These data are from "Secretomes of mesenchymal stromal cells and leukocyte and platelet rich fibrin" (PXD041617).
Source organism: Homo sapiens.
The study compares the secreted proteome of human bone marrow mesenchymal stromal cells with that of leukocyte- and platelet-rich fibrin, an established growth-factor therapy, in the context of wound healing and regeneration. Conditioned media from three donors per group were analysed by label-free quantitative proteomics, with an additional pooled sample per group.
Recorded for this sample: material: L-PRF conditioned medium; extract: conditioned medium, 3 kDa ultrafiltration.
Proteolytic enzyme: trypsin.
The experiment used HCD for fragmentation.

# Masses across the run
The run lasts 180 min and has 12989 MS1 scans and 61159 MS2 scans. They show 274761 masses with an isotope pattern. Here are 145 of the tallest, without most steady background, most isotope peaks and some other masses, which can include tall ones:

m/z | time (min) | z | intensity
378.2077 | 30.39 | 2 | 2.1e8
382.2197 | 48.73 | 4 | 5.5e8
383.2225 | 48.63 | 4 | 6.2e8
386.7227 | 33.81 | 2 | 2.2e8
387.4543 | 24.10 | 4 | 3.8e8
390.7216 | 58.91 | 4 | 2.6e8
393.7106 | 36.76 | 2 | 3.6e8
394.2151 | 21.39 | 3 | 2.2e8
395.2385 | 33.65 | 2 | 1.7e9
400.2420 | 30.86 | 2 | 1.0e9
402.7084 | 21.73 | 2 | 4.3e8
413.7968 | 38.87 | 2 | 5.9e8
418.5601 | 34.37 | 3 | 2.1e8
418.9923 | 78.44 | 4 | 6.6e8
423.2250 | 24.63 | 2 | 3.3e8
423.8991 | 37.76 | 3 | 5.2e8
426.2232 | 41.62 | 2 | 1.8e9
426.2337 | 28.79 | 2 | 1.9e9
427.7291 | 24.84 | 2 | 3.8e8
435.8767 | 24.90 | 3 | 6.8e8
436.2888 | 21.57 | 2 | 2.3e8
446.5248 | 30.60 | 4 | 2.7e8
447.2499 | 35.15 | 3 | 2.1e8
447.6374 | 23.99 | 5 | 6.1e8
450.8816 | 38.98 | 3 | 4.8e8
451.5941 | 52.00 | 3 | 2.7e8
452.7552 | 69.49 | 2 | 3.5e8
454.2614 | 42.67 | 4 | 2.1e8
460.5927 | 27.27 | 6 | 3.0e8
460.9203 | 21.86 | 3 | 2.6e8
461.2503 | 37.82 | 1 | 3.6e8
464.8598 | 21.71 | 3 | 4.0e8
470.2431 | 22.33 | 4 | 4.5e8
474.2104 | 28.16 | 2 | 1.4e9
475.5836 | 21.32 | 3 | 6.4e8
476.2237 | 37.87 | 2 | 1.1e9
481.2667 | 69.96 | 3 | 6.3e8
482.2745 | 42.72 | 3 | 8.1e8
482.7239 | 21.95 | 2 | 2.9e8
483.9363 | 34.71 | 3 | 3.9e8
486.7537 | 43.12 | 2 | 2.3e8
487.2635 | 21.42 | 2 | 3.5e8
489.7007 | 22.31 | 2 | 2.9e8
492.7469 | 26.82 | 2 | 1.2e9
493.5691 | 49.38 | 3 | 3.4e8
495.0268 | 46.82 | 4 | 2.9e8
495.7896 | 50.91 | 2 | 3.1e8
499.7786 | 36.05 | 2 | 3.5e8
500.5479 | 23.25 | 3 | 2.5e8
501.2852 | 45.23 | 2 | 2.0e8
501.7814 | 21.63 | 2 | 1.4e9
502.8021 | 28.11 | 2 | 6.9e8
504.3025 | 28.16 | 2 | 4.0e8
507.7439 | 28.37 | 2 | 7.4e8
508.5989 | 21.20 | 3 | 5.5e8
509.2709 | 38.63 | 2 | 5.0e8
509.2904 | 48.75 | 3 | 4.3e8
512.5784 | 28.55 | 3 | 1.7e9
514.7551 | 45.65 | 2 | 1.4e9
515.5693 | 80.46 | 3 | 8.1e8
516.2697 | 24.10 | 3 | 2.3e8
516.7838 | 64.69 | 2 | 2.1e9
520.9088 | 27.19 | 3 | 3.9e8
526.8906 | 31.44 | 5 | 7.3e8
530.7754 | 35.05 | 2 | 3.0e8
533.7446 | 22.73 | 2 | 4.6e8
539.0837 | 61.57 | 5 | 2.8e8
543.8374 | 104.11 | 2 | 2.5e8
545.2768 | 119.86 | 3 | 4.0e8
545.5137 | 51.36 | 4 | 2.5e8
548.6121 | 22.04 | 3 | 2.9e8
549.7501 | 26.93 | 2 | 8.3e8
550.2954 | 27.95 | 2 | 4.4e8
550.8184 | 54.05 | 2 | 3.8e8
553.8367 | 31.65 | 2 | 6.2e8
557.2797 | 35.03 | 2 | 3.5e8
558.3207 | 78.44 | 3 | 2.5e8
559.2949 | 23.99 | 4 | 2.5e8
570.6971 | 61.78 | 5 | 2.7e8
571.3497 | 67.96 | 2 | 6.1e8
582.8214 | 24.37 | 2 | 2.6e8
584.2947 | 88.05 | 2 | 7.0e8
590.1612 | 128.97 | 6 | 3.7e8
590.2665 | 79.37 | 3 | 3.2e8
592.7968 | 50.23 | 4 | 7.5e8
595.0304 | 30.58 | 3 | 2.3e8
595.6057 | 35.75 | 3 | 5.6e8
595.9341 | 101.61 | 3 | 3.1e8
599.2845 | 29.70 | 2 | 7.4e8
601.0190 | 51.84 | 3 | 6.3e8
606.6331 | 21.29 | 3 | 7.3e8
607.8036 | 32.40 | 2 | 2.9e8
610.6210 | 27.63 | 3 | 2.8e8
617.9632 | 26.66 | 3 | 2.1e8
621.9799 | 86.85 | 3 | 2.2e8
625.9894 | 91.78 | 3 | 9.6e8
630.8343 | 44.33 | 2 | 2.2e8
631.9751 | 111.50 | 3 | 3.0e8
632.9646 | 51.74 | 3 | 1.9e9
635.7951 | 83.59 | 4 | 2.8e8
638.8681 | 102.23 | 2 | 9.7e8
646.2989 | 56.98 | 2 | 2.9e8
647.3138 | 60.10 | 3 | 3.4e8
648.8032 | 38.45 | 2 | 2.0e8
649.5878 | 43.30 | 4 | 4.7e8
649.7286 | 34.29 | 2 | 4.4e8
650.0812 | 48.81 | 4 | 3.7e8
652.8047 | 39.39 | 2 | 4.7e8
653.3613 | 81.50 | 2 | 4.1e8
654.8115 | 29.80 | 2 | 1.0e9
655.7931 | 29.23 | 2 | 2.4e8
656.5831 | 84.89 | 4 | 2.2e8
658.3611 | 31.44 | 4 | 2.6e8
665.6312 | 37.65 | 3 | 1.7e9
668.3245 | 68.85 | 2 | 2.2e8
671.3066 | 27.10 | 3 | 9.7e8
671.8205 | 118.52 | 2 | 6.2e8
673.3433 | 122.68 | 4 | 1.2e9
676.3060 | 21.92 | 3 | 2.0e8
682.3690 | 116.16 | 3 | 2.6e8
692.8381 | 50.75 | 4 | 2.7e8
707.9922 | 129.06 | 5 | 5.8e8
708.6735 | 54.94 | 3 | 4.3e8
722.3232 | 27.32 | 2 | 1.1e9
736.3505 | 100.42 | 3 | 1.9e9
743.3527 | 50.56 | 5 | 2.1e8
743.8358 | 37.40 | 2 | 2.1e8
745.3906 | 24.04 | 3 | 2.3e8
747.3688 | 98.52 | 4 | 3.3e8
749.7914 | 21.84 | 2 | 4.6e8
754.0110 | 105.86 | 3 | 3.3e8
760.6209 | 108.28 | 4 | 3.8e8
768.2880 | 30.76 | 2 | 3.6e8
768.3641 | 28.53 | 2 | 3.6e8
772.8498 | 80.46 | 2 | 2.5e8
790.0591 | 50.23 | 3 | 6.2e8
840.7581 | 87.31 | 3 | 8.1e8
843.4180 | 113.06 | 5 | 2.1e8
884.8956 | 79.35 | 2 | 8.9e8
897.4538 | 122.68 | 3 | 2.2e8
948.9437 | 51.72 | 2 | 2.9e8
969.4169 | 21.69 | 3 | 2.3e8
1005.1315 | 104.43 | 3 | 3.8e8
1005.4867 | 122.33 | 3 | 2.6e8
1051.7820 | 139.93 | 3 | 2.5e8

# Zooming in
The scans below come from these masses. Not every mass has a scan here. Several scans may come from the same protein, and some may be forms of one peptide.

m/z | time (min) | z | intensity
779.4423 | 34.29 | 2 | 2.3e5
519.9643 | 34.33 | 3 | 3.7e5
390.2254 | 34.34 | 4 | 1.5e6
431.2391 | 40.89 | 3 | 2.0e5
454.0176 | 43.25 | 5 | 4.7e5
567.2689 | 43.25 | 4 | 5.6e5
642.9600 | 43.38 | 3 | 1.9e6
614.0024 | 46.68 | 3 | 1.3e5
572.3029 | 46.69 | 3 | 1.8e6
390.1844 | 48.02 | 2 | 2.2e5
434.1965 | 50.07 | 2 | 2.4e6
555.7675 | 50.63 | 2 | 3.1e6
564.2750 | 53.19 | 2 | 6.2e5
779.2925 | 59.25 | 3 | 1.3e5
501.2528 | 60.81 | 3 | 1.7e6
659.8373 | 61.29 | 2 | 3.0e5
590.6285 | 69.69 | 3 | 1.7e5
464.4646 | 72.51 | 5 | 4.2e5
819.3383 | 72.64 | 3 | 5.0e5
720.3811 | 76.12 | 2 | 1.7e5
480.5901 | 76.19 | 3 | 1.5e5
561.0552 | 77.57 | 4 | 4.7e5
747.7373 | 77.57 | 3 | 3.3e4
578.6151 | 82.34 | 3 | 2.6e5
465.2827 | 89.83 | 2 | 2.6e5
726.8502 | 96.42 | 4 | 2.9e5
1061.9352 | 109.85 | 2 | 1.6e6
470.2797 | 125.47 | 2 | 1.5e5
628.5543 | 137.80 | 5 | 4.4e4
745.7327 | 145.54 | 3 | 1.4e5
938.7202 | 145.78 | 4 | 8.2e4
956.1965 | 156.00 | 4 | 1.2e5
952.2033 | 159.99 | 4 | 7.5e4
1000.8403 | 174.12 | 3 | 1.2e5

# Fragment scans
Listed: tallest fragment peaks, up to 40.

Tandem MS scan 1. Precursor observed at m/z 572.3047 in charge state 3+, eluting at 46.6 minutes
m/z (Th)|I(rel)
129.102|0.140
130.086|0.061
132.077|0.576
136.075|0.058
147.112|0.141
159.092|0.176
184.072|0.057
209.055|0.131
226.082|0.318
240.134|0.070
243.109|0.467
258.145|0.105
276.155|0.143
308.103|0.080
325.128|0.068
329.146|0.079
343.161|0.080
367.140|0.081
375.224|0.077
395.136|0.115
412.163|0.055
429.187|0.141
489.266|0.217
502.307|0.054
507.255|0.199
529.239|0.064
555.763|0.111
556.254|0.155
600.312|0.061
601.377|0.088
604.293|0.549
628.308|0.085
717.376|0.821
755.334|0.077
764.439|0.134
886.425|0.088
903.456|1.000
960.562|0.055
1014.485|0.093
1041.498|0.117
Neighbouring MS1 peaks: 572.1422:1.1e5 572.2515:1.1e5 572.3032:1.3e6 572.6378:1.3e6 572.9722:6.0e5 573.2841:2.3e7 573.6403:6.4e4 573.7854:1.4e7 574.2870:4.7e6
Sequence: [-17.0265]-QKWEAEPVYVQRAK
Confidence: 0.90
From: Zinc-alpha-2-glycoprotein (AZGP1, P25311)
Annotation: 147.112 (y1), 502.307 (y4), 601.377 (y5), 764.439 (y6), 960.562 (y8), 240.134 (b2), 755.334 (b6), 129.102 (y1-H2O), 130.086 (y1-NH3), 136.075 (imm(Y)), 159.092 (imm(W))

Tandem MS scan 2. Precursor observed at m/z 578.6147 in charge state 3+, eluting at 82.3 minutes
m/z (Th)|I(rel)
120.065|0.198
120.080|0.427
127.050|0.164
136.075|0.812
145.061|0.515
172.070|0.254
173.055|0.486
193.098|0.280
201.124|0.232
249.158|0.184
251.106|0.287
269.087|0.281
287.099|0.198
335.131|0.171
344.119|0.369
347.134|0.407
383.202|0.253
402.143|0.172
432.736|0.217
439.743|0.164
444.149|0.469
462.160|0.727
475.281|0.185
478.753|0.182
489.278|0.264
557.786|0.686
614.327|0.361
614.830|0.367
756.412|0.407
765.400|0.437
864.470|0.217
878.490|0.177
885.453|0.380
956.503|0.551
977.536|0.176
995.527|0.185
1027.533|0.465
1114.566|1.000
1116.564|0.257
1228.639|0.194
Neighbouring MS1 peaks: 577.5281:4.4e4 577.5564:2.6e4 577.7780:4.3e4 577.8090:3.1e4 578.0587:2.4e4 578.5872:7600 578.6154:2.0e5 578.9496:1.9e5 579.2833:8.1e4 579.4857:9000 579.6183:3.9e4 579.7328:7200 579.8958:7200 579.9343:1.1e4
Sequence: DGNGYISAAELRHVMT
Confidence: 0.99
From: Calmodulin-1 (CALM1, P0DP23)
Annotation: 120.065 (y1), 251.106 (y2), 756.412 (y6), 885.453 (y7), 956.503 (y8), 478.753 (y8++), 1027.533 (y9), 1114.566 (y10), 557.786 (y10++), 614.327 (y11++), 173.055 (b2), 287.099 (b3), 344.119 (b4), 269.087 (b3-H2O), 145.061 (a2), 172.070 (int(GN)), 201.124 (int(IS)), 136.075 (imm(Y)), 614.830 (y11++ 13C)

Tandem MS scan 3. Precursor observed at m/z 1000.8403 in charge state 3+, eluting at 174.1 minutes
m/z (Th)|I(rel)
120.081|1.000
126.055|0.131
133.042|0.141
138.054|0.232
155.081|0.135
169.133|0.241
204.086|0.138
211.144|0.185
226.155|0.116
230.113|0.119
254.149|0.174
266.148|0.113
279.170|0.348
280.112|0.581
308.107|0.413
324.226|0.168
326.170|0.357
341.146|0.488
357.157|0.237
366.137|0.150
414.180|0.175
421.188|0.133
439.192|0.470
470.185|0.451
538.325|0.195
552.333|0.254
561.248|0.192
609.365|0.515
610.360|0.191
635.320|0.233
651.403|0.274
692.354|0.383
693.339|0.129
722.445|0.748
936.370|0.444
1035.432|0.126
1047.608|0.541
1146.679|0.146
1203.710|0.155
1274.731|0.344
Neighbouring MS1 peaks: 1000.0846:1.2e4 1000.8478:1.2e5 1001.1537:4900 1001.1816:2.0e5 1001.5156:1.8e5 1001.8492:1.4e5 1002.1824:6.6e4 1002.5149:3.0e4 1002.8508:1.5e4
Sequence: LPIIDVAPLDVGAPDQEFGFDVGPVC[+57.0215]FL
Confidence: 0.90
From: Collagen alpha-1(I) chain (COL1A1, P02452)
Annotation: 279.170 (y2), 439.192 (y3), 635.320 (y5), 692.354 (y6), 211.144 (b2), 324.226 (b3), 552.333 (b5), 651.403 (b6), 722.445 (b7), 1047.608 (b10), 1146.679 (b11), 1203.710 (b12), 1274.731 (b13), 421.188 (y3-H2O), 155.081 (int(GP)), 254.149 (int(VGP)), 280.112 (int(C[+57.0215]F-CO)), 308.107 (int(C[+57.0215]F)), 326.170 (int(PLD)), 341.146 (int(PDQ)), 357.157 (int(PVC[+57.0215])), 414.180 (int(GPVC[+57.0215])), 470.185 (int(PDQE)), 538.325 (int(PIIDV)), 120.081 (imm(F)), 133.042 (imm(C(cam)))

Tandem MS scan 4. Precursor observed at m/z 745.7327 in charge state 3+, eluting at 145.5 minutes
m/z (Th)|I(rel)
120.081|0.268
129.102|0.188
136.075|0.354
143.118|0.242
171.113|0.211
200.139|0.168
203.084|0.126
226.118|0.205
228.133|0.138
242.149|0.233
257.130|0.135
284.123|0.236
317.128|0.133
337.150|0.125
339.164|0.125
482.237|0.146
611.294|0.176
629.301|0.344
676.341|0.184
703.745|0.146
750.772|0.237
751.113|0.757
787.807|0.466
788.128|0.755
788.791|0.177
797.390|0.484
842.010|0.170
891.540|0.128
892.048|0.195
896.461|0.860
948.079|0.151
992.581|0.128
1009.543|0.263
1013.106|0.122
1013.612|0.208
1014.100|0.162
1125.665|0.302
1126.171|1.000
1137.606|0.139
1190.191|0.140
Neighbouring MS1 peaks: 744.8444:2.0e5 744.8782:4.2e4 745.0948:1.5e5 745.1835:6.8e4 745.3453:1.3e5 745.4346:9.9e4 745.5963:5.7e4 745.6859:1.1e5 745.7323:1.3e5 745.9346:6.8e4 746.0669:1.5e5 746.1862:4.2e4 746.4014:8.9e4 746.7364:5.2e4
Sequence: unknown

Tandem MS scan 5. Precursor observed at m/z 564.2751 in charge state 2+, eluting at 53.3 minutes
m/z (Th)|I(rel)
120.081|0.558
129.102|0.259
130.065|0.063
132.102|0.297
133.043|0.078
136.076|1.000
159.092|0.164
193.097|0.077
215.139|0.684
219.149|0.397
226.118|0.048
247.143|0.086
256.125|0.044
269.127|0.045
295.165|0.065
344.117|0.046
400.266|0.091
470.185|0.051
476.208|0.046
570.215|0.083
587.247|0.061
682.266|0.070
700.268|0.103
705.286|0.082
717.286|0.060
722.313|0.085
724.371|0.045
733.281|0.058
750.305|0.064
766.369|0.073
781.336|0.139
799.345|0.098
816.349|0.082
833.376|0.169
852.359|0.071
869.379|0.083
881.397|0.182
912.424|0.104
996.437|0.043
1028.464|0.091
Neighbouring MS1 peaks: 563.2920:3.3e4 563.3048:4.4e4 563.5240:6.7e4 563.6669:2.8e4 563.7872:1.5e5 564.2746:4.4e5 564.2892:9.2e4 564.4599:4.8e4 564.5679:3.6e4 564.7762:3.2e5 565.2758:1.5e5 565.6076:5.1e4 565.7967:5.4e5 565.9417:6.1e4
Sequence: VFDKDGNGYI
Confidence: 0.99
From: Calmodulin-1 (CALM1, P0DP23)
Annotation: 132.102 (y1), 295.165 (y2), 766.369 (y7), 881.397 (y8), 1028.464 (y9), 247.143 (b2), 833.376 (b8), 996.437 (b9), 816.349 (b8-NH3), 219.149 (a2), 344.117 (int(DGNG)), 120.081 (imm(F)), 136.076 (imm(Y))

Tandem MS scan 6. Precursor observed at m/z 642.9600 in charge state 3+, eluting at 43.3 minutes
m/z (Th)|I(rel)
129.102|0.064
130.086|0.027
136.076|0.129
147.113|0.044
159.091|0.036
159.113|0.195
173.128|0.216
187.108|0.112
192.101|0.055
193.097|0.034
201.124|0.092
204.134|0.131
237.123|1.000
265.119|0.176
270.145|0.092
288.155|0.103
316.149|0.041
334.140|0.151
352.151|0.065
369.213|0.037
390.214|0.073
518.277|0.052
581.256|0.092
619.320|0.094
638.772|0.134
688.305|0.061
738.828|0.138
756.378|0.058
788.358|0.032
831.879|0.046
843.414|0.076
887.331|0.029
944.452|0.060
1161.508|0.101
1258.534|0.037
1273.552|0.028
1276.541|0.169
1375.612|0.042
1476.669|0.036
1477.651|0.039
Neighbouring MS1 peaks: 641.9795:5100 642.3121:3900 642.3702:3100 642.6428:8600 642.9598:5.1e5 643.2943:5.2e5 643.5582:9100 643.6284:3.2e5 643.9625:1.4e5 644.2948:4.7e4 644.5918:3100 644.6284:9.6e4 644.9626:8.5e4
Sequence: TYSVTVDGC[+57.0215]TSHTGAWGK
Confidence: 0.99
From: Collagen alpha-1(I) chain (COL1A1, P02452)
Annotation: 147.113 (y1), 204.134 (y2), 390.214 (y3), 518.277 (y5), 619.320 (y6), 756.378 (y7), 843.414 (y8), 944.452 (y9), 1161.508 (y11), 581.256 (y11++), 1276.541 (y12), 638.772 (y12++), 1375.612 (y13), 688.305 (y13++), 1476.669 (y14), 738.828 (y14++), 788.358 (y15++), 831.879 (y16++), 265.119 (b2), 352.151 (b3), 129.102 (y1-H2O), 130.086 (y1-NH3), 187.108 (y2-NH3), 1258.534 (y12-H2O), 334.140 (b3-H2O), 237.123 (a2), 173.128 (int(VT-CO)), 201.124 (int(VT)), 270.145 (int(SVT-H2O)), 288.155 (int(SVT)), 316.149 (int(TVD)), 136.076 (imm(Y)), 159.091 (imm(W))

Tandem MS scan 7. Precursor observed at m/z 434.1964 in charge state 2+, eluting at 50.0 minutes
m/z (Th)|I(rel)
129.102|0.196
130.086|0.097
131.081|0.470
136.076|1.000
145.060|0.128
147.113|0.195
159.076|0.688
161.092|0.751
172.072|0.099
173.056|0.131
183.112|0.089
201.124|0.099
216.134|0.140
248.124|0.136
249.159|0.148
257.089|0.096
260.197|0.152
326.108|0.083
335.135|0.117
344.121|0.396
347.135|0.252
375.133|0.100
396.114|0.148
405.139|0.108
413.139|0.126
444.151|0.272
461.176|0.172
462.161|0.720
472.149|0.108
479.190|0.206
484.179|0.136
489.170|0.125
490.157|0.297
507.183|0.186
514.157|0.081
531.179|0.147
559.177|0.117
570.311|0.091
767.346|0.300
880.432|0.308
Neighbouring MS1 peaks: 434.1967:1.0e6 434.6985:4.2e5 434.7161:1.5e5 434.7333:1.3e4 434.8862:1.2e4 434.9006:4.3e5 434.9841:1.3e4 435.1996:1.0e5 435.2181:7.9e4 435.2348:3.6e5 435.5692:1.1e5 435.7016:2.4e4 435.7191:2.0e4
Against scan 2, the neutral mass is about 866.44 Da lighter. Shared peaks include scan 2's b2 and b4. Shifted by that mass: that scan's y9 to 161.092 (y2 here), y10 to 248.124 (y3 here).
Sequence: DGNGYISAA
Confidence: 0.99
From: Calmodulin-1 (CALM1, P0DP23)
Annotation: 161.092 (y2), 248.124 (y3), 173.056 (b2), 344.121 (b4), 507.183 (b5), 326.108 (b4-H2O), 489.170 (b5-H2O), 490.157 (b5-NH3), 145.060 (a2), 479.190 (a5), 335.135 (int(NGY)), 136.076 (imm(Y))

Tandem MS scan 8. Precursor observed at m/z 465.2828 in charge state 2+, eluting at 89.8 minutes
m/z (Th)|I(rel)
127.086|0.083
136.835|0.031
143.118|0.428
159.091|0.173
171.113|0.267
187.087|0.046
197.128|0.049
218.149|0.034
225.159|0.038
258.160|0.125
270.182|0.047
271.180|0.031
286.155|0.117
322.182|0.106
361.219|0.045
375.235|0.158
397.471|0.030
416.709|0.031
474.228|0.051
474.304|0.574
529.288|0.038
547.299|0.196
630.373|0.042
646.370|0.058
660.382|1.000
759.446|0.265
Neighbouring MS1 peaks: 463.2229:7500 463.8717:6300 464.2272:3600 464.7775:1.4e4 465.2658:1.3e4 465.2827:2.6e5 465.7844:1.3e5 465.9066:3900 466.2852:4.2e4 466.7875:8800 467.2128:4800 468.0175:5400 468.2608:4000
Sequence: GLVWVSRI
Confidence: 0.98
From: Immunoglobulin heavy variable 3-74 (IGHV3-74, A0A0B4J1X5)
Annotation: 375.235 (y3), 474.304 (y4), 660.382 (y5), 759.446 (y6), 171.113 (b2), 270.182 (b3), 271.180 (y2-NH3), 322.182 (y5-NH3++), 143.118 (a2), 258.160 (int(VW-CO)), 286.155 (int(VW)), 529.288 (int(WVSR)), 159.091 (imm(W))

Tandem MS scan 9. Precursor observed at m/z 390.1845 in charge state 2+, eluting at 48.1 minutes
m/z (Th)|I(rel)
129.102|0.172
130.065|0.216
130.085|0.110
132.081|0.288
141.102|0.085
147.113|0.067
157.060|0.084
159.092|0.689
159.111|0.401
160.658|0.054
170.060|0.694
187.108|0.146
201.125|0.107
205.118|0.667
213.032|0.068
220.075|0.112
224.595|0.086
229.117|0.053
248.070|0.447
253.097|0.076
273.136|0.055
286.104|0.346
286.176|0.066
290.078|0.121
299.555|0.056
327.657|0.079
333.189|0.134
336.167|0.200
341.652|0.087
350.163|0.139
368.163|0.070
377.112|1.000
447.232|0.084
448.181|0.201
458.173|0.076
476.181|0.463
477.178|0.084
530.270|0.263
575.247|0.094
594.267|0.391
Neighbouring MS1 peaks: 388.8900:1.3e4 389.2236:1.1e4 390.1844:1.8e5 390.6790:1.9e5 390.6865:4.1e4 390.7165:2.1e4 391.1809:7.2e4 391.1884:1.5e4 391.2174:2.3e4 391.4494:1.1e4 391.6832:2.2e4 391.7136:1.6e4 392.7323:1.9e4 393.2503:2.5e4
Sequence: SC[+57.0215]EVVSV
Confidence: 0.85
Runners-up: something else 0.15
From: Vitamin K-dependent protein S (PROS1, P07225)
Annotation: 205.118 (y2), 248.070 (b2), 377.112 (b3), 476.181 (b4), 575.247 (b5), 187.108 (y2-H2O), 286.176 (y3-H2O), 458.173 (b4-H2O), 220.075 (a2)

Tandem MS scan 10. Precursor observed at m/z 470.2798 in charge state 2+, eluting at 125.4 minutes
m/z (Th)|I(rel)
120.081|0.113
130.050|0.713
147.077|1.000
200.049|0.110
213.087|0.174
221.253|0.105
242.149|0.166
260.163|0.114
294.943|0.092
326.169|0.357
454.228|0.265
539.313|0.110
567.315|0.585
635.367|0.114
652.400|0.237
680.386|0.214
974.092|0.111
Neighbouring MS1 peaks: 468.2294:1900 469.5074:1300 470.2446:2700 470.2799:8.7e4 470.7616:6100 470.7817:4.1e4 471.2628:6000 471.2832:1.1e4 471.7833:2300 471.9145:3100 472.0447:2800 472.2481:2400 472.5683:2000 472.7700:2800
Sequence: unassigned

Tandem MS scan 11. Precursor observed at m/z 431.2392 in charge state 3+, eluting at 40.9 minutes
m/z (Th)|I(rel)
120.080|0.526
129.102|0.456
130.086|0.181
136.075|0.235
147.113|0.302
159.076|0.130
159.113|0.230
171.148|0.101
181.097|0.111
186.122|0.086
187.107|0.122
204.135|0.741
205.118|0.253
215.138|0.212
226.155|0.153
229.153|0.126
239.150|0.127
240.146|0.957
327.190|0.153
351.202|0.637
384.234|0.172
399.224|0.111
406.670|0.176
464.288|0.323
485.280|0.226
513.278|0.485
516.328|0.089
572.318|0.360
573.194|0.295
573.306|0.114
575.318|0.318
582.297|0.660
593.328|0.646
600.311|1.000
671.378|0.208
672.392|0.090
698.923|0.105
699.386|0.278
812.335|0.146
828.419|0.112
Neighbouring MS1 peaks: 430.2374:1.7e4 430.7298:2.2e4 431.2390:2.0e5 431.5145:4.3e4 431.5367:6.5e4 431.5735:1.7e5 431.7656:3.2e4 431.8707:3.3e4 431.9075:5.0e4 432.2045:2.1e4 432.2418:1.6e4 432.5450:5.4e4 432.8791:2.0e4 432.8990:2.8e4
Sequence: VRAGESVELFGK
Confidence: 0.99
From: Myosin light chain kinase, smooth muscle (MYLK, Q15746)
Annotation: 147.113 (y1), 204.135 (y2), 351.202 (y3), 464.288 (y4), 593.328 (y5), 384.234 (b4), 513.278 (b5), 600.311 (b6), 699.386 (b7), 828.419 (b8), 573.306 (b11++), 129.102 (y1-H2O), 130.086 (y1-NH3), 186.122 (y2-H2O), 187.107 (y2-NH3), 575.318 (y5-H2O), 239.150 (b2-NH3), 120.080 (b2-NH3++), 582.297 (b6-H2O), 485.280 (a5), 572.318 (a6)

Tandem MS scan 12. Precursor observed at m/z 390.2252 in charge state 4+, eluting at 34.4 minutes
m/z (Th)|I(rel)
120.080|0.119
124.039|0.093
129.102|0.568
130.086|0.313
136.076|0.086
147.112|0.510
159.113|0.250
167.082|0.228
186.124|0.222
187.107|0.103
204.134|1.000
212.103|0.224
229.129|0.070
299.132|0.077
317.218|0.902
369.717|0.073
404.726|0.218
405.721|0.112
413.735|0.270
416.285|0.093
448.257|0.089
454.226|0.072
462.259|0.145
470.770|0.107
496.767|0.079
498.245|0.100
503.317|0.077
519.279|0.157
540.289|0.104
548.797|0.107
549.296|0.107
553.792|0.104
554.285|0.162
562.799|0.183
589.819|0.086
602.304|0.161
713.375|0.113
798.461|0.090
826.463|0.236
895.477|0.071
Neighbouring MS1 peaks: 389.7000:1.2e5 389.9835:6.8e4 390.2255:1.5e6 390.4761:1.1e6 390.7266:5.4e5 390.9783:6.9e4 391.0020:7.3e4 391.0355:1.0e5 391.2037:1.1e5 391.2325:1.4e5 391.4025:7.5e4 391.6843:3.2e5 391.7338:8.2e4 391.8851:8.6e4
Sequence: EMVRSKLPNSVLGK
Confidence: 0.90
From: EH domain-containing protein 3 (EHD3, Q9NZN3)
Annotation: 147.112 (y1), 204.134 (y2), 317.218 (y3), 159.113 (y3++), 416.285 (y4), 503.317 (y5), 129.102 (y1-H2O), 130.086 (y1-NH3), 186.124 (y2-H2O), 187.107 (y2-NH3), 498.245 (b4-H2O), 713.375 (b6-H2O), 826.463 (b7-H2O), 413.735 (b7-H2O++), 462.259 (b8-H2O++), 519.279 (b9-H2O++), 562.799 (b10-H2O++), 212.103 (int(PN)), 299.132 (int(PNS))

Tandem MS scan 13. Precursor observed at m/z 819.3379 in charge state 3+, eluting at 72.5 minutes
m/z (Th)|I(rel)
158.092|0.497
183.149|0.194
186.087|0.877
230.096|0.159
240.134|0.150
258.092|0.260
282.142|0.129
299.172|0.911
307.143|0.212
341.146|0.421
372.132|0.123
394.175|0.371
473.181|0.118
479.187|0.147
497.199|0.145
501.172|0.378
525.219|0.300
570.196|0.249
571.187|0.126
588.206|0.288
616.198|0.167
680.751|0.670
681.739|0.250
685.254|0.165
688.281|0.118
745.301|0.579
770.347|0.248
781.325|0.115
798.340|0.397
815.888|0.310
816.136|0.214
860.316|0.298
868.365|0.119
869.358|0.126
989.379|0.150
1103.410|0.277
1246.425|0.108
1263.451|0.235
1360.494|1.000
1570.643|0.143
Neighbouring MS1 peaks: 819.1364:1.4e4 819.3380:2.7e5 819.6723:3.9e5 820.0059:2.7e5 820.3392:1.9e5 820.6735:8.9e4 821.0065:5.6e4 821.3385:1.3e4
Sequence: NAIPDQC[+57.0215]SPLPC[+57.0215]NEDGYMSC[+57.0215]K
Confidence: 0.99
From: Vitamin K-dependent protein S (PROS1, P07225)
Annotation: 307.143 (y2), 394.175 (y3), 525.219 (y4), 688.281 (y5), 745.301 (y6), 860.316 (y7), 989.379 (y8), 1103.410 (y9), 1263.451 (y10), 1360.494 (y11), 680.751 (y11++), 1570.643 (y13), 186.087 (b2), 299.172 (b3), 1246.425 (y10-NH3), 282.142 (b3-NH3), 781.325 (b7-H2O), 868.365 (b8-H2O), 869.358 (b8-NH3), 158.092 (a2), 230.096 (int(PC[+57.0215]-CO)), 258.092 (int(PC[+57.0215])), 341.146 (int(PDQ)), 372.132 (int(PC[+57.0215]N)), 473.181 (int(QC[+57.0215]SP)), 501.172 (int(PDQC[+57.0215])), 588.206 (int(PDQC[+57.0215]S))

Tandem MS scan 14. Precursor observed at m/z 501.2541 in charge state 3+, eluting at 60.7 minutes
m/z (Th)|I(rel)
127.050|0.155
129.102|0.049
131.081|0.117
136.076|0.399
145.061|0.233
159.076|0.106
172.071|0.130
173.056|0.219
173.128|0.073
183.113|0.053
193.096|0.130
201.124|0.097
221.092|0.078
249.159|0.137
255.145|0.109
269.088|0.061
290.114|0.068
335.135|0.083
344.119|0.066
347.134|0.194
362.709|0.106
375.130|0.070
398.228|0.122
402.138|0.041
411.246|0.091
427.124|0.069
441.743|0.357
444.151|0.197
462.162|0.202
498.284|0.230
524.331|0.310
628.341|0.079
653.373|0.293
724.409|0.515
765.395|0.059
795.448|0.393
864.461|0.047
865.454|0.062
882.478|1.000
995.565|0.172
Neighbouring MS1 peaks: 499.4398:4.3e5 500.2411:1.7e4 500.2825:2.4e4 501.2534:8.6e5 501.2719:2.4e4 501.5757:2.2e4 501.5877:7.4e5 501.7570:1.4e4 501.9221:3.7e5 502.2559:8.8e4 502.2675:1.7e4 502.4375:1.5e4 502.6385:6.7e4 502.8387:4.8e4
Relative to scan 2, this peptide measures about 232.08 Da lighter. Recurring here: scan 2's b2 and b4. Shifted by that mass, divided by the ion's charge: scan 2's y6 to 524.331 (y4 here), y7 to 653.373 (y5 here), y8 to 724.409 (y6 here), y8++ to 362.709 (y6++ here), y9 to 795.448 (y7 here).
Sequence: DGNGYISAAELRHV
Confidence: 0.99
From: Calmodulin-1 (CALM1, P0DP23)
Annotation: 255.145 (y2), 411.246 (y3), 524.331 (y4), 653.373 (y5), 724.409 (y6), 362.709 (y6++), 795.448 (y7), 398.228 (y7++), 882.478 (y8), 441.743 (y8++), 995.565 (y9), 498.284 (y9++), 173.056 (b2), 344.119 (b4), 864.461 (y8-H2O), 865.454 (y8-NH3), 269.088 (b3-H2O), 145.061 (a2), 131.081 (int(SA-CO)), 159.076 (int(SA)), 172.071 (int(GN)), 173.128 (int(IS-CO)), 183.113 (int(IS-H2O)), 193.096 (int(GY-CO)), 201.124 (int(IS)), 221.092 (int(GY)), 335.135 (int(NGY)), 136.076 (imm(Y))

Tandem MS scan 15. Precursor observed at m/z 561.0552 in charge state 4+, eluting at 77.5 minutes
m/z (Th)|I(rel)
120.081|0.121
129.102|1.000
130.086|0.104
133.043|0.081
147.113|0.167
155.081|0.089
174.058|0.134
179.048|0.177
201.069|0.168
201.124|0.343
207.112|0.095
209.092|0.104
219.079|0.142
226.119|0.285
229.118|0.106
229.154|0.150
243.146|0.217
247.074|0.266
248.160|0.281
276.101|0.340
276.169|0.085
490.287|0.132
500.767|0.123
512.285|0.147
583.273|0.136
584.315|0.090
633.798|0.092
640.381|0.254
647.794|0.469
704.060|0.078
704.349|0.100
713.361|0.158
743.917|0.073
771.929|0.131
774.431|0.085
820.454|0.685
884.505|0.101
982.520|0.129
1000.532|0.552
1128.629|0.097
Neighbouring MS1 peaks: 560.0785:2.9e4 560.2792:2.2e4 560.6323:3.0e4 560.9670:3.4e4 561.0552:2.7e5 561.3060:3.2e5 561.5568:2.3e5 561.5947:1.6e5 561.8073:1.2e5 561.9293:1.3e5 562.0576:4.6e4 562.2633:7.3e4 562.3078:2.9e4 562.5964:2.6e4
Sequence: MDINKPGPLFKPENGLLETK
Confidence: 0.99
From: Vitamin K-dependent protein S (PROS1, P07225)
Annotation: 147.113 (y1), 248.160 (y2), 490.287 (y4), 774.431 (y7), 1000.532 (y9), 500.767 (y9++), 1128.629 (y10), 771.929 (y14++), 820.454 (y15++), 884.505 (y16++), 704.060 (y19+++), 247.074 (b2), 129.102 (y1-H2O), 130.086 (y1-NH3), 982.520 (y9-H2O), 219.079 (a2), 512.285 (int(PGPLF)), 640.381 (int(PGPLFK)), 120.081 (imm(F))

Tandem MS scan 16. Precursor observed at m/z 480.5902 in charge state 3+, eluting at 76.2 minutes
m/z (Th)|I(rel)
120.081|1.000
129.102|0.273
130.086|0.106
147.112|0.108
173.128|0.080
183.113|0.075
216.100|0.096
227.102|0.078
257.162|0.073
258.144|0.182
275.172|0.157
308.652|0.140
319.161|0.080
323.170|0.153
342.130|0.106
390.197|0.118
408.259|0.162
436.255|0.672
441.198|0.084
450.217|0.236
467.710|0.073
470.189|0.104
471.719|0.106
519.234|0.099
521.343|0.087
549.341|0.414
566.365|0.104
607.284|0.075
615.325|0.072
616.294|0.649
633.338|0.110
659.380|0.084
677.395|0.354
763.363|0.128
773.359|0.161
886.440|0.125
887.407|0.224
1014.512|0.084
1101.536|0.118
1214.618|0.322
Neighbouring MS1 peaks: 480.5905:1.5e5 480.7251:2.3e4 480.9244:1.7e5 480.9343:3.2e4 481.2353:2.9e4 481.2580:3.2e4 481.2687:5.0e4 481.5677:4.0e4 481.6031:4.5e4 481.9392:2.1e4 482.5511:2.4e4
Sequence: PPQIIQFPEDQK
Confidence: 0.99
From: Myosin light chain kinase, smooth muscle (MYLK, Q15746)
Annotation: 147.112 (y1), 275.172 (y2), 390.197 (y3), 519.234 (y4), 616.294 (y5), 308.652 (y5++), 763.363 (y6), 323.170 (b3), 436.255 (b4), 549.341 (b5), 677.395 (b6), 129.102 (y1-H2O), 130.086 (y1-NH3), 257.162 (y2-H2O), 258.144 (y2-NH3), 659.380 (b6-H2O), 408.259 (a4), 521.343 (a5), 227.102 (int(PE)), 342.130 (int(PED)), 470.189 (int(PEDQ)), 120.081 (imm(F))

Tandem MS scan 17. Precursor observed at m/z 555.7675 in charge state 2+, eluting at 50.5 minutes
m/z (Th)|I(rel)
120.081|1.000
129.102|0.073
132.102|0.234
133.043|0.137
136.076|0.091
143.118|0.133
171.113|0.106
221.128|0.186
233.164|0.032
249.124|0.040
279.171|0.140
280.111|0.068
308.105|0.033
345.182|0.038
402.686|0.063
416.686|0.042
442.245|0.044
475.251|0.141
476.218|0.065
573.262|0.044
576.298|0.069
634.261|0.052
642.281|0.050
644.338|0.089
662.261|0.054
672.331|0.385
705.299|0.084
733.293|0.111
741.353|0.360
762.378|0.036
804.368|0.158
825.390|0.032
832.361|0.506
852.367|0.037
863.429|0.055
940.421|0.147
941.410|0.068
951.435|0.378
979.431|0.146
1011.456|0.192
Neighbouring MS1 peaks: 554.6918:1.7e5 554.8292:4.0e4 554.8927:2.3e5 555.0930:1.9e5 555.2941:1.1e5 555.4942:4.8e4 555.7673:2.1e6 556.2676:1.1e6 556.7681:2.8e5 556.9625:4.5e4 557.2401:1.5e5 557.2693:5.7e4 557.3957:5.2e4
Sequence: GFDVGPVC[+57.0215]FL
Confidence: 0.98
From: Collagen alpha-1(I) chain (COL1A1, P02452)
Annotation: 132.102 (y1), 279.171 (y2), 476.218 (b5), 573.262 (b6), 672.331 (b7), 832.361 (b8), 979.431 (b9), 644.338 (a7), 804.368 (a8), 951.435 (a9), 280.111 (int(C[+57.0215]F-CO)), 308.105 (int(C[+57.0215]F)), 120.081 (imm(F)), 133.043 (imm(C(cam)))

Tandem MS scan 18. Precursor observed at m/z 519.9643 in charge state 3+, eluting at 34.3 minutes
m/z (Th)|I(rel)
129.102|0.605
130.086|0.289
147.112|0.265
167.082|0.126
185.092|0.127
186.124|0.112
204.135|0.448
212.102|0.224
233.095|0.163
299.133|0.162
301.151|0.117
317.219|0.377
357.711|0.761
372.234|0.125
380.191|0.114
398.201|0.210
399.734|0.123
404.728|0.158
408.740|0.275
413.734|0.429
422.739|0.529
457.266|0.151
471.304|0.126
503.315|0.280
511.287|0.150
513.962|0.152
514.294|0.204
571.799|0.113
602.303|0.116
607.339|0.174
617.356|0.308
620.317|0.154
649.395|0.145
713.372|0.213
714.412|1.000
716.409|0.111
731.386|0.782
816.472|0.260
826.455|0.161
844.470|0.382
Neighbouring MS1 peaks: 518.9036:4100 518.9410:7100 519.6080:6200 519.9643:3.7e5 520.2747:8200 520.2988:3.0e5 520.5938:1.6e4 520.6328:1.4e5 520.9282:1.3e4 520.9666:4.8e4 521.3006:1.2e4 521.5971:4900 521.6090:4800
The same neutral mass as scan 12, at another charge and at about the same time. Recurring here: scan 12's y1, y2, y3 and y5.
Sequence: EMVRSKLPNSVLGK
Confidence: 0.99
From: EH domain-containing protein 3 (EHD3, Q9NZN3)
Annotation: 147.112 (y1), 204.135 (y2), 317.219 (y3), 503.315 (y5), 617.356 (y6), 714.412 (y7), 357.711 (y7++), 649.395 (y12++), 731.386 (b6), 844.470 (b7), 422.739 (b7++), 571.799 (b10++), 129.102 (y1-H2O), 130.086 (y1-NH3), 186.124 (y2-H2O), 713.372 (b6-H2O), 826.455 (b7-H2O), 413.734 (b7-H2O++), 233.095 (a2), 816.472 (a7), 513.962 (prec-H2O+++), 514.294 (prec-NH3+++), 212.102 (int(PN)), 299.133 (int(PNS)), 301.151 (int(NSV)), 372.234 (int(RSK)), 398.201 (int(PNSV)), 471.304 (int(VRSK)), 511.287 (int(PNSVL))

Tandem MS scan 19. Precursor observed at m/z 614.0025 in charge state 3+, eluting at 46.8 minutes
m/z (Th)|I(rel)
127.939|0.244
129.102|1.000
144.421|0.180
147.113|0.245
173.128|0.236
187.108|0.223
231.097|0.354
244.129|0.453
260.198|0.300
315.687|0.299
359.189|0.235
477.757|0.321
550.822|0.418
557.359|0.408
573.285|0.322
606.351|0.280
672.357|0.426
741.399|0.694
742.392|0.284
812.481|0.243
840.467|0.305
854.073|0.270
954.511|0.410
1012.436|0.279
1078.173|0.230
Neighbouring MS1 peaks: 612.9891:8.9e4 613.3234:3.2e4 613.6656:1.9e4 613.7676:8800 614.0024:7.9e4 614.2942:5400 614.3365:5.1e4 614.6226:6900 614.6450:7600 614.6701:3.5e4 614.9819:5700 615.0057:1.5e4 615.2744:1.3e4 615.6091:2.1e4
Sequence: LGSRQAQVNLTVVDKPD
Confidence: 0.90
From: Myosin light chain kinase, smooth muscle (MYLK, Q15746)
Annotation: 231.097 (y2), 359.189 (y3), 573.285 (y5), 672.357 (y6), 741.399 (b7), 840.467 (b8), 954.511 (b9), 477.757 (b9++)

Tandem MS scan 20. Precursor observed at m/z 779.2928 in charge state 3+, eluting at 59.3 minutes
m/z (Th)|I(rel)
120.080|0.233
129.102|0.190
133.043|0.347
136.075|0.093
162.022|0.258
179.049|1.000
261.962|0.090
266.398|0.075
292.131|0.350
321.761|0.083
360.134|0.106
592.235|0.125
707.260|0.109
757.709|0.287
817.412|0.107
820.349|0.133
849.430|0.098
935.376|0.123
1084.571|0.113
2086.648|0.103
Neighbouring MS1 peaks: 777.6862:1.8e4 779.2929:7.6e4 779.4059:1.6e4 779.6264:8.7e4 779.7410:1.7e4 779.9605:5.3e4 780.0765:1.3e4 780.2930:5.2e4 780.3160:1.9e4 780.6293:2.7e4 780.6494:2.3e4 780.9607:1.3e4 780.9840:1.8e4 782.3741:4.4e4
Sequence: SKSC[+57.0215]EDIDEC[+57.0215]SENMC[+57.0215]AQLC[+57.0215]
Confidence: 0.90
From: Vitamin K-dependent protein S (PROS1, P07225)
Annotation: 179.049 (y1), 292.131 (y2), 592.235 (b5), 707.260 (b6), 820.349 (b7), 935.376 (b8), 360.134 (int(C[+57.0215]AQ)), 133.043 (imm(C(cam)))

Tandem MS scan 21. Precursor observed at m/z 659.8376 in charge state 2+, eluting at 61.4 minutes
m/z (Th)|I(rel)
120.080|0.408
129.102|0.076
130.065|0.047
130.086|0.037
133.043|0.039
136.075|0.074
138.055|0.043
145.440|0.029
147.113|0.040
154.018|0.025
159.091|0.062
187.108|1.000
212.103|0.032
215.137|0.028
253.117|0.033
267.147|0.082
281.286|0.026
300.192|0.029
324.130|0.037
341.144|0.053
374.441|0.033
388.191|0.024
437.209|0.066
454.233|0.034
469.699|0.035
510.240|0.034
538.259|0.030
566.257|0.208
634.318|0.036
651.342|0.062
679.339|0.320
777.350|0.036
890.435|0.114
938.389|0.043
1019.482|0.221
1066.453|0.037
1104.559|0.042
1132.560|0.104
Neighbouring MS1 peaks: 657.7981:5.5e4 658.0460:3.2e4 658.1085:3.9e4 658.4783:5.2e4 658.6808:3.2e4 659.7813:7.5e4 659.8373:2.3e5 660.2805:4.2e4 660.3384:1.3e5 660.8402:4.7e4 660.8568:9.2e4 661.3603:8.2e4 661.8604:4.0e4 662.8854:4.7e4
Sequence: LEGHELPNELPA
Confidence: 0.99
From: EH domain-containing protein 3 (EHD3, Q9NZN3)
Annotation: 187.108 (y2), 300.192 (y3), 437.209 (b4), 566.257 (b5), 679.339 (b6), 890.435 (b8), 1019.482 (b9), 510.240 (b9++), 1132.560 (b10), 215.137 (a2), 538.259 (a5), 651.342 (a6), 1104.559 (a10), 212.103 (int(PN)), 324.130 (int(EGH)), 341.144 (int(PNE))

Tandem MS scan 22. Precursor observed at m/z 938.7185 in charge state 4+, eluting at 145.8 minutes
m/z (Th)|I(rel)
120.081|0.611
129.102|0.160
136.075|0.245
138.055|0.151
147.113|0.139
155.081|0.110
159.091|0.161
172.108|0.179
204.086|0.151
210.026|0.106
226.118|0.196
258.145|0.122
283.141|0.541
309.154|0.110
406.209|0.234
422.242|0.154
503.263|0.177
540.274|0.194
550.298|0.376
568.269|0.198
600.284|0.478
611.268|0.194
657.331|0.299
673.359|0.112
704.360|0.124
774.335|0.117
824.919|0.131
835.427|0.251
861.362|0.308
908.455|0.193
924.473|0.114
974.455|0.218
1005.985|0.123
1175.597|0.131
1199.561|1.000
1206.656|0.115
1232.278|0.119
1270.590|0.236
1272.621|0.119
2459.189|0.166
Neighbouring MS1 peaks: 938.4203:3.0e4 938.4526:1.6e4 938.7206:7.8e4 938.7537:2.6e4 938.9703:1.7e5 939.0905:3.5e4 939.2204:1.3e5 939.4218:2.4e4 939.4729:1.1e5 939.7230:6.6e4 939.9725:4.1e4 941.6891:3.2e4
Sequence: DGIPGQPGLPGPPGPPGPPGPPGLGGNFAPQLSYGYDEK
Confidence: 0.60
Runners-up: something else 0.40
From: Collagen alpha-1(I) chain (COL1A1, P02452), if the peptide is right
Annotation: 147.113 (y1), 611.268 (y5), 774.335 (y6), 861.362 (y7), 974.455 (y8), 1199.561 (y10), 600.284 (y10++), 1270.590 (y11), 568.269 (b6), 835.427 (b9), 129.102 (y1-H2O), 258.145 (a3), 155.081 (int(PG)), 226.118 (int(QP)), 283.141 (int(PGQ)), 309.154 (int(GPPG)), 406.209 (int(PGPPG)), 422.242 (int(PGLPG)), 503.263 (int(PGPPGP)), 550.298 (int(PGQPGL)), 120.081 (imm(F)), 136.075 (imm(Y))

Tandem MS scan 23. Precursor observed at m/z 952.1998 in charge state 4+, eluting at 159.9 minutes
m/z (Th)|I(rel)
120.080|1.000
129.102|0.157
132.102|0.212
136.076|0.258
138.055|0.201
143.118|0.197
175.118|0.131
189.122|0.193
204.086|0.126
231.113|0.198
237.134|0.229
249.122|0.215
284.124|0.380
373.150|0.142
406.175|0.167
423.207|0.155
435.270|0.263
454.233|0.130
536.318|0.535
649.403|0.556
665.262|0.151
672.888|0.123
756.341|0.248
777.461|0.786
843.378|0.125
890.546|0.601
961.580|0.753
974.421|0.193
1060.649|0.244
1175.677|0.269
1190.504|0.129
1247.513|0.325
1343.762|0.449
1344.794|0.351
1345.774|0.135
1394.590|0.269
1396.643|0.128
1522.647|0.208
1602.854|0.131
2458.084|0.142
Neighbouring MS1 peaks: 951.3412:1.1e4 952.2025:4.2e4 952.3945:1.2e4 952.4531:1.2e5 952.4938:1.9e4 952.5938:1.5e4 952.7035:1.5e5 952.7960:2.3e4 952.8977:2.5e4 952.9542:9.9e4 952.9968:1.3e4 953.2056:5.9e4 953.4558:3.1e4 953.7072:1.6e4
Sequence: HVWFGESMTDGFQFEYGGQGSDPADVAIQLTFLR
Confidence: 0.99
From: Collagen alpha-1(I) chain (COL1A1, P02452)
Annotation: 175.118 (y1), 435.270 (y3), 536.318 (y4), 649.403 (y5), 777.461 (y6), 890.546 (y7), 961.580 (y8), 1060.649 (y9), 1175.677 (y10), 1343.762 (y12), 1602.854 (y15), 237.134 (b2), 423.207 (b3), 756.341 (b6), 843.378 (b7), 974.421 (b8), 1190.504 (b10), 1247.513 (b11), 1394.590 (b12), 1522.647 (b13), 231.113 (int(TF-H2O)), 249.122 (int(TF)), 284.124 (int(DPA)), 406.175 (int(YGGQ)), 454.233 (int(PADVA)), 120.080 (imm(F)), 136.076 (imm(Y))

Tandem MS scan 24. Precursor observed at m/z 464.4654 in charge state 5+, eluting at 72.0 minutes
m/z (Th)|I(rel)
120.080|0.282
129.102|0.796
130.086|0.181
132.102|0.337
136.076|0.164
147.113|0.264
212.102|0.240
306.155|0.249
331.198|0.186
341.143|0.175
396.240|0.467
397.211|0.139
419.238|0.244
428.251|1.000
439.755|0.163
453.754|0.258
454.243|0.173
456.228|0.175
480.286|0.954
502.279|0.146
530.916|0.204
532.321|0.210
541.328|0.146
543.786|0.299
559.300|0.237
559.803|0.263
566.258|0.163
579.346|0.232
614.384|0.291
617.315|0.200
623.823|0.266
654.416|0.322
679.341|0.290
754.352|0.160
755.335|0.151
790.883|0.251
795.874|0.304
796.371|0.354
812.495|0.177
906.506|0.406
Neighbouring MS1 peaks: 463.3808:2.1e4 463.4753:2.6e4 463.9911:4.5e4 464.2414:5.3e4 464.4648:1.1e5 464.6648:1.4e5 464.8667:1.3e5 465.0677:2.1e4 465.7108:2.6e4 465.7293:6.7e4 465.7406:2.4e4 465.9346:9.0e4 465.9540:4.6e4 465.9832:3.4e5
Sequence: VKLEGHELPNELPAHLLPPSK
Confidence: 0.99
From: EH domain-containing protein 3 (EHD3, Q9NZN3)
Annotation: 147.113 (y1), 331.198 (y3), 428.251 (y4), 541.328 (y5), 654.416 (y6), 396.240 (y7++), 480.286 (y9++), 397.211 (b7++), 906.506 (b8), 453.754 (b8++), 502.279 (b9++), 559.300 (b10++), 623.823 (b11++), 129.102 (y1-H2O), 130.086 (y1-NH3), 212.102 (int(PN)), 306.155 (int(PAH)), 341.143 (int(PNE)), 419.238 (int(LPAH)), 532.321 (int(PAHLL)), 559.803 (b10++ 13C)

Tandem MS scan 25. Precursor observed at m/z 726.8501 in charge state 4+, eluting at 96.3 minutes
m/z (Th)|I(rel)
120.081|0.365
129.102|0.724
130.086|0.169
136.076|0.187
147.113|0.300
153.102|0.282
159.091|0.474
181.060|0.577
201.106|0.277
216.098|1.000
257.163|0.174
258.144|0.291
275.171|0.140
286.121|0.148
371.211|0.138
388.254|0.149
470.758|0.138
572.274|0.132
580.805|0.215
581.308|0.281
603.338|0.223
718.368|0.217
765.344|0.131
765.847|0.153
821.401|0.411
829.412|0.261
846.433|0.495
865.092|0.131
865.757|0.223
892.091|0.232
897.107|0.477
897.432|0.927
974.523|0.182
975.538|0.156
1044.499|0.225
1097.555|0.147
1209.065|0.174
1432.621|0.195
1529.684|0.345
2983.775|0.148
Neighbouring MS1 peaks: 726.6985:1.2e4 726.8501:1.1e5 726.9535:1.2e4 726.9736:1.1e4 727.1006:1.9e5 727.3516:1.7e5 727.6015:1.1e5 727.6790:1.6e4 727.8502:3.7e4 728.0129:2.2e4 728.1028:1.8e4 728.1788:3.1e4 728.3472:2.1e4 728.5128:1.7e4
Sequence: SQPMGLWRQVEGMEDWKQDSQLQK
Confidence: 0.90
From: Zinc-alpha-2-glycoprotein (AZGP1, P25311)
Annotation: 147.113 (y1), 275.171 (y2), 388.254 (y3), 603.338 (y5), 718.368 (y6), 846.433 (y7), 974.523 (y8), 580.805 (y9++), 897.107 (y22+++), 216.098 (b2), 129.102 (y1-H2O), 130.086 (y1-NH3), 257.163 (y2-H2O), 258.144 (y2-NH3), 829.412 (y7-NH3), 1044.499 (y17-NH3++), 286.121 (int(PMG)), 159.091 (imm(W)), 581.308 (y9++ 13C)

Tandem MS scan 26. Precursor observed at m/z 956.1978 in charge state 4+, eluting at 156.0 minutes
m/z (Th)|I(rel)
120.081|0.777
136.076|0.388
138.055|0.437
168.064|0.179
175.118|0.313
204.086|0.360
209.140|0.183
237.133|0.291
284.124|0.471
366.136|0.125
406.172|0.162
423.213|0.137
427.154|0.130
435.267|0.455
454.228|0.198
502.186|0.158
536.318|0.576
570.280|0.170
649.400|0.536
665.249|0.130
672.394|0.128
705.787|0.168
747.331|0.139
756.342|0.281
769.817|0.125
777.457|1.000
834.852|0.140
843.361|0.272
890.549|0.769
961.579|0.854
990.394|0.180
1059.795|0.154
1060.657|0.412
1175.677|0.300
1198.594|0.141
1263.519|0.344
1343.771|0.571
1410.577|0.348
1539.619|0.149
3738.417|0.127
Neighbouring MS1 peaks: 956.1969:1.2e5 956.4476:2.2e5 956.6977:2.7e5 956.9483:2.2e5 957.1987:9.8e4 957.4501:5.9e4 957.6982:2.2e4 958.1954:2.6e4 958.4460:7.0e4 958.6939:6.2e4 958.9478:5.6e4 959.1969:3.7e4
Compared with scan 23, this peptide measures about 15.99 Da heavier. Recurring here: scan 23's y4, y5, y6, y7, y8, y9, y10 and y12. Moved by the same mass: scan 23's b11 to 1263.519, b12 to 1410.577.
Sequence: HVWFGESM[+15.9949]TDGFQFEYGGQGSDPADVAIQLTFLR
Confidence: 0.99
From: Collagen alpha-1(I) chain (COL1A1, P02452)
Annotation: 175.118 (y1), 435.267 (y3), 536.318 (y4), 649.400 (y5), 777.457 (y6), 890.549 (y7), 961.579 (y8), 1060.657 (y9), 1175.677 (y10), 1343.771 (y12), 672.394 (y12++), 237.133 (b2), 423.213 (b3), 570.280 (b4), 756.342 (b6), 1263.519 (b11), 1410.577 (b12), 705.787 (b12++), 769.817 (b13++), 843.361 (b14++), 834.852 (b14-NH3++), 209.140 (a2), 284.124 (int(DPA)), 406.172 (int(YGGQ)), 454.228 (int(PADVA)), 120.081 (imm(F)), 136.076 (imm(Y))

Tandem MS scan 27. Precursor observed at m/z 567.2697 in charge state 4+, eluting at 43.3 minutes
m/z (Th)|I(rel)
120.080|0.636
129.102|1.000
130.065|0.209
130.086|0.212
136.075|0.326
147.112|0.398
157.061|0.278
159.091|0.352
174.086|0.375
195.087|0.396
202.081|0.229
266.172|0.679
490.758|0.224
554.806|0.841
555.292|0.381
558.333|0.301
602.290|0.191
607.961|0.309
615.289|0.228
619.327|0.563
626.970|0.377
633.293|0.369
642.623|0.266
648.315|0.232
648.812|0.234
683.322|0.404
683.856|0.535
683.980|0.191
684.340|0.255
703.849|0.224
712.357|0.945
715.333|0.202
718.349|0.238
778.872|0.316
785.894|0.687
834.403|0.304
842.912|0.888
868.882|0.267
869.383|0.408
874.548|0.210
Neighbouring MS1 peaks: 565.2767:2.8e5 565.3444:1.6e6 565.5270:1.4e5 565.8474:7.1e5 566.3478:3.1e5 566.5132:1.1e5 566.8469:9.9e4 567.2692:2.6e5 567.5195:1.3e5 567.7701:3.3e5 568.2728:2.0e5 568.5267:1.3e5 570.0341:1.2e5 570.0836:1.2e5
Sequence: NSWGHNFGEEGYIRMARNK
Confidence: 0.99
From: Cathepsin S (CTSS, P25774)
Annotation: 147.112 (y1), 619.327 (y5), 554.806 (y9++), 683.856 (y11++), 712.357 (y12++), 785.894 (y13++), 842.912 (y14++), 607.961 (y15+++), 626.970 (y16+++), 202.081 (b2), 129.102 (y1-H2O), 130.086 (y1-NH3), 703.849 (y12-NH3++), 834.403 (y14-NH3++), 174.086 (a2), 195.087 (int(GH)), 120.080 (imm(F)), 136.075 (imm(Y)), 159.091 (imm(W))

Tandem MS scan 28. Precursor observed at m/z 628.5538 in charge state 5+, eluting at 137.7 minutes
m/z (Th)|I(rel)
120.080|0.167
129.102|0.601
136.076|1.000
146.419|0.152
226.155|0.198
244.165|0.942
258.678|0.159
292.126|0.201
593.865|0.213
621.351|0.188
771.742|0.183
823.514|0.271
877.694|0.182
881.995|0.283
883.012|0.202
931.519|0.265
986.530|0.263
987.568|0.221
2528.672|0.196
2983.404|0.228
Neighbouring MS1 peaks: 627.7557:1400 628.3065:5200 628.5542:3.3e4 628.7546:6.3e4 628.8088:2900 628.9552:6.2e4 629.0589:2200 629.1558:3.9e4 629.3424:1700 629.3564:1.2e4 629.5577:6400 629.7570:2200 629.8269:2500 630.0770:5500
Sequence: LGIKPSINYYQVADFKDALARVYGVIPK
Confidence: 0.60
Runners-up: something else 0.40
From: Ribonuclease T2 (RNASET2, O00584), if the peptide is right
Annotation: 244.165 (y2), 593.865 (y11++), 881.995 (y16++), 931.519 (y17++), 621.351 (y17+++), 823.514 (b8), 129.102 (y1-H2O), 226.155 (y2-H2O), 292.126 (int(YQ)), 120.080 (imm(F)), 136.076 (imm(Y))

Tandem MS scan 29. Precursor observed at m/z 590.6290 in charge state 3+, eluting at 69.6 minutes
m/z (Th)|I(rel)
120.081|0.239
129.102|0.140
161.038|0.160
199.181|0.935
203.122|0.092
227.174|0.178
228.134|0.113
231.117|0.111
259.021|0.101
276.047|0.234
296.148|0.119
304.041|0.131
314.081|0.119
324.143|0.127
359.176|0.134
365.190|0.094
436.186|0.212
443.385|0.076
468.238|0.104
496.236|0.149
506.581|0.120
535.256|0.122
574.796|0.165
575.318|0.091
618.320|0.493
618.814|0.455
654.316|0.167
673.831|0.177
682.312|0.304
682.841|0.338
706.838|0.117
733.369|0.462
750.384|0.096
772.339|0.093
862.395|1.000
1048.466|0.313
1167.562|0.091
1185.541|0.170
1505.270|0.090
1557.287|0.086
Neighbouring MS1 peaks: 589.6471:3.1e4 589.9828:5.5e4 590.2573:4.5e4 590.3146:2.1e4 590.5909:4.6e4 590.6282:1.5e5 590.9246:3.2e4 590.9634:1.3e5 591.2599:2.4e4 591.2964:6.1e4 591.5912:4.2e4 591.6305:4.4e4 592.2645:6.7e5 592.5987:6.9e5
Sequence: LIMVQHWPETVC[+57.0215]EK
Confidence: 0.99
From: Ribonuclease T2 (RNASET2, O00584)
Annotation: 436.186 (y3), 535.256 (y4), 862.395 (y7), 1048.466 (y8), 1185.541 (y9), 706.838 (y11++), 227.174 (b2), 618.320 (b10++), 129.102 (y1-H2O), 199.181 (a2), 203.122 (int(MV-CO)), 228.134 (int(VQ)), 231.117 (int(MV)), 324.143 (int(HW)), 359.176 (int(MVQ)), 365.190 (int(VQH)), 496.236 (int(MVQH))

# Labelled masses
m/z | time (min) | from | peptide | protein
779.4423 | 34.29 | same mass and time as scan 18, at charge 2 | EMVRSKLPNSVLGK | EHD3
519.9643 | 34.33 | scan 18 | EMVRSKLPNSVLGK | EHD3
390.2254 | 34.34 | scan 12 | EMVRSKLPNSVLGK | EHD3
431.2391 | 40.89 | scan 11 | VRAGESVELFGK | MYLK
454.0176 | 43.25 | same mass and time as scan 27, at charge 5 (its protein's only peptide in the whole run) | NSWGHNFGEEGYIRMARNK | CTSS (rests on one peptide)
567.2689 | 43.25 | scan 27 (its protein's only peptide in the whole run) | NSWGHNFGEEGYIRMARNK | CTSS (rests on one peptide)
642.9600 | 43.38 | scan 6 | TYSVTVDGC[+57.0215]TSHTGAWGK | COL1A1
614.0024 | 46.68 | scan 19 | LGSRQAQVNLTVVDKPD | MYLK
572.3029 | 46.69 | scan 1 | [-17.0265]-QKWEAEPVYVQRAK | AZGP1
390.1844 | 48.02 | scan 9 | SC[+57.0215]EVVSV | PROS1
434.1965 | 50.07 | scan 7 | DGNGYISAA | CALM1
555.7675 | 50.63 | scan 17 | GFDVGPVC[+57.0215]FL | COL1A1
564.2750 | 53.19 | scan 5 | VFDKDGNGYI | CALM1
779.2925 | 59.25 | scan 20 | SKSC[+57.0215]EDIDEC[+57.0215]SENMC[+57.0215]AQLC[+57.0215] | PROS1
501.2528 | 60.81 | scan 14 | DGNGYISAAELRHV | CALM1
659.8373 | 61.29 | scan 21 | LEGHELPNELPA | EHD3
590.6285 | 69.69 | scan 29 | LIMVQHWPETVC[+57.0215]EK | RNASET2
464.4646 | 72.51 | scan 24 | VKLEGHELPNELPAHLLPPSK | EHD3
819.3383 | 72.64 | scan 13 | NAIPDQC[+57.0215]SPLPC[+57.0215]NEDGYMSC[+57.0215]K | PROS1
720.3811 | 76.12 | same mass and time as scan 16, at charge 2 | PPQIIQFPEDQK | MYLK
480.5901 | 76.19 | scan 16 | PPQIIQFPEDQK | MYLK
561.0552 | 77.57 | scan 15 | MDINKPGPLFKPENGLLETK | PROS1
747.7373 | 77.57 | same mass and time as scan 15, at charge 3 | MDINKPGPLFKPENGLLETK | PROS1
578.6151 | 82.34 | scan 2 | DGNGYISAAELRHVMT | CALM1
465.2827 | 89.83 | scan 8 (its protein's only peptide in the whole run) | GLVWVSRI | IGHV3-74 (rests on one peptide)
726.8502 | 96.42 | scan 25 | SQPMGLWRQVEGMEDWKQDSQLQK | AZGP1
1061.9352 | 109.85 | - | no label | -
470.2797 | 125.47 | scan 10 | no label | -
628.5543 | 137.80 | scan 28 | LGIKPSINYYQVADFKDALARVYGVIPK (uncertain) | RNASET2, if the peptide is right
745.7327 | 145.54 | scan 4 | no label | -
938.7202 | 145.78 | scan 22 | DGIPGQPGLPGPPGPPGPPGPPGLGGNFAPQLSYGYDEK (uncertain) | COL1A1, if the peptide is right
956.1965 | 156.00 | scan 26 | HVWFGESM[+15.9949]TDGFQFEYGGQGSDPADVAIQLTFLR | COL1A1
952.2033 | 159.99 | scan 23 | HVWFGESMTDGFQFEYGGQGSDPADVAIQLTFLR | COL1A1
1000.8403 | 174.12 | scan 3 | LPIIDVAPLDVGAPDQEFGFDVGPVC[+57.0215]FL | COL1A1

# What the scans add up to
- Scans 1 and 25: 2 peptides of Zinc-alpha-2-glycoprotein (AZGP1, P25311). These scans cover residues 68-91 and 166-179 of its 298 residues.
- Scans 2, 5, 7 and 14: 4 peptides of Calmodulin-1 (CALM1, P0DP23). These scans cover residues 92-111 of its 149 residues.
- Scans 3, 6, 17, 23 and 26: 4 peptides of Collagen alpha-1(I) chain (COL1A1, P02452). These scans cover residues 1323-1356, 1407-1424 and 1437-1464 of its 1464 residues. Scan 22 may belong here too.
- Scans 9, 13, 15 and 20: 4 peptides of Vitamin K-dependent protein S (PROS1, P07225). These scans cover residues 115-135, 238-256, 281-287 and 405-424 of its 676 residues.
- Scans 11, 16 and 19: 3 peptides of Myosin light chain kinase, smooth muscle (MYLK, Q15746). These scans cover residues 1237-1260 and 1316-1332 of its 1914 residues.
- Scans 12, 18, 21 and 24: 3 peptides of EH domain-containing protein 3 (EHD3, Q9NZN3). These scans cover residues 470-483 and 510-530 of its 535 residues.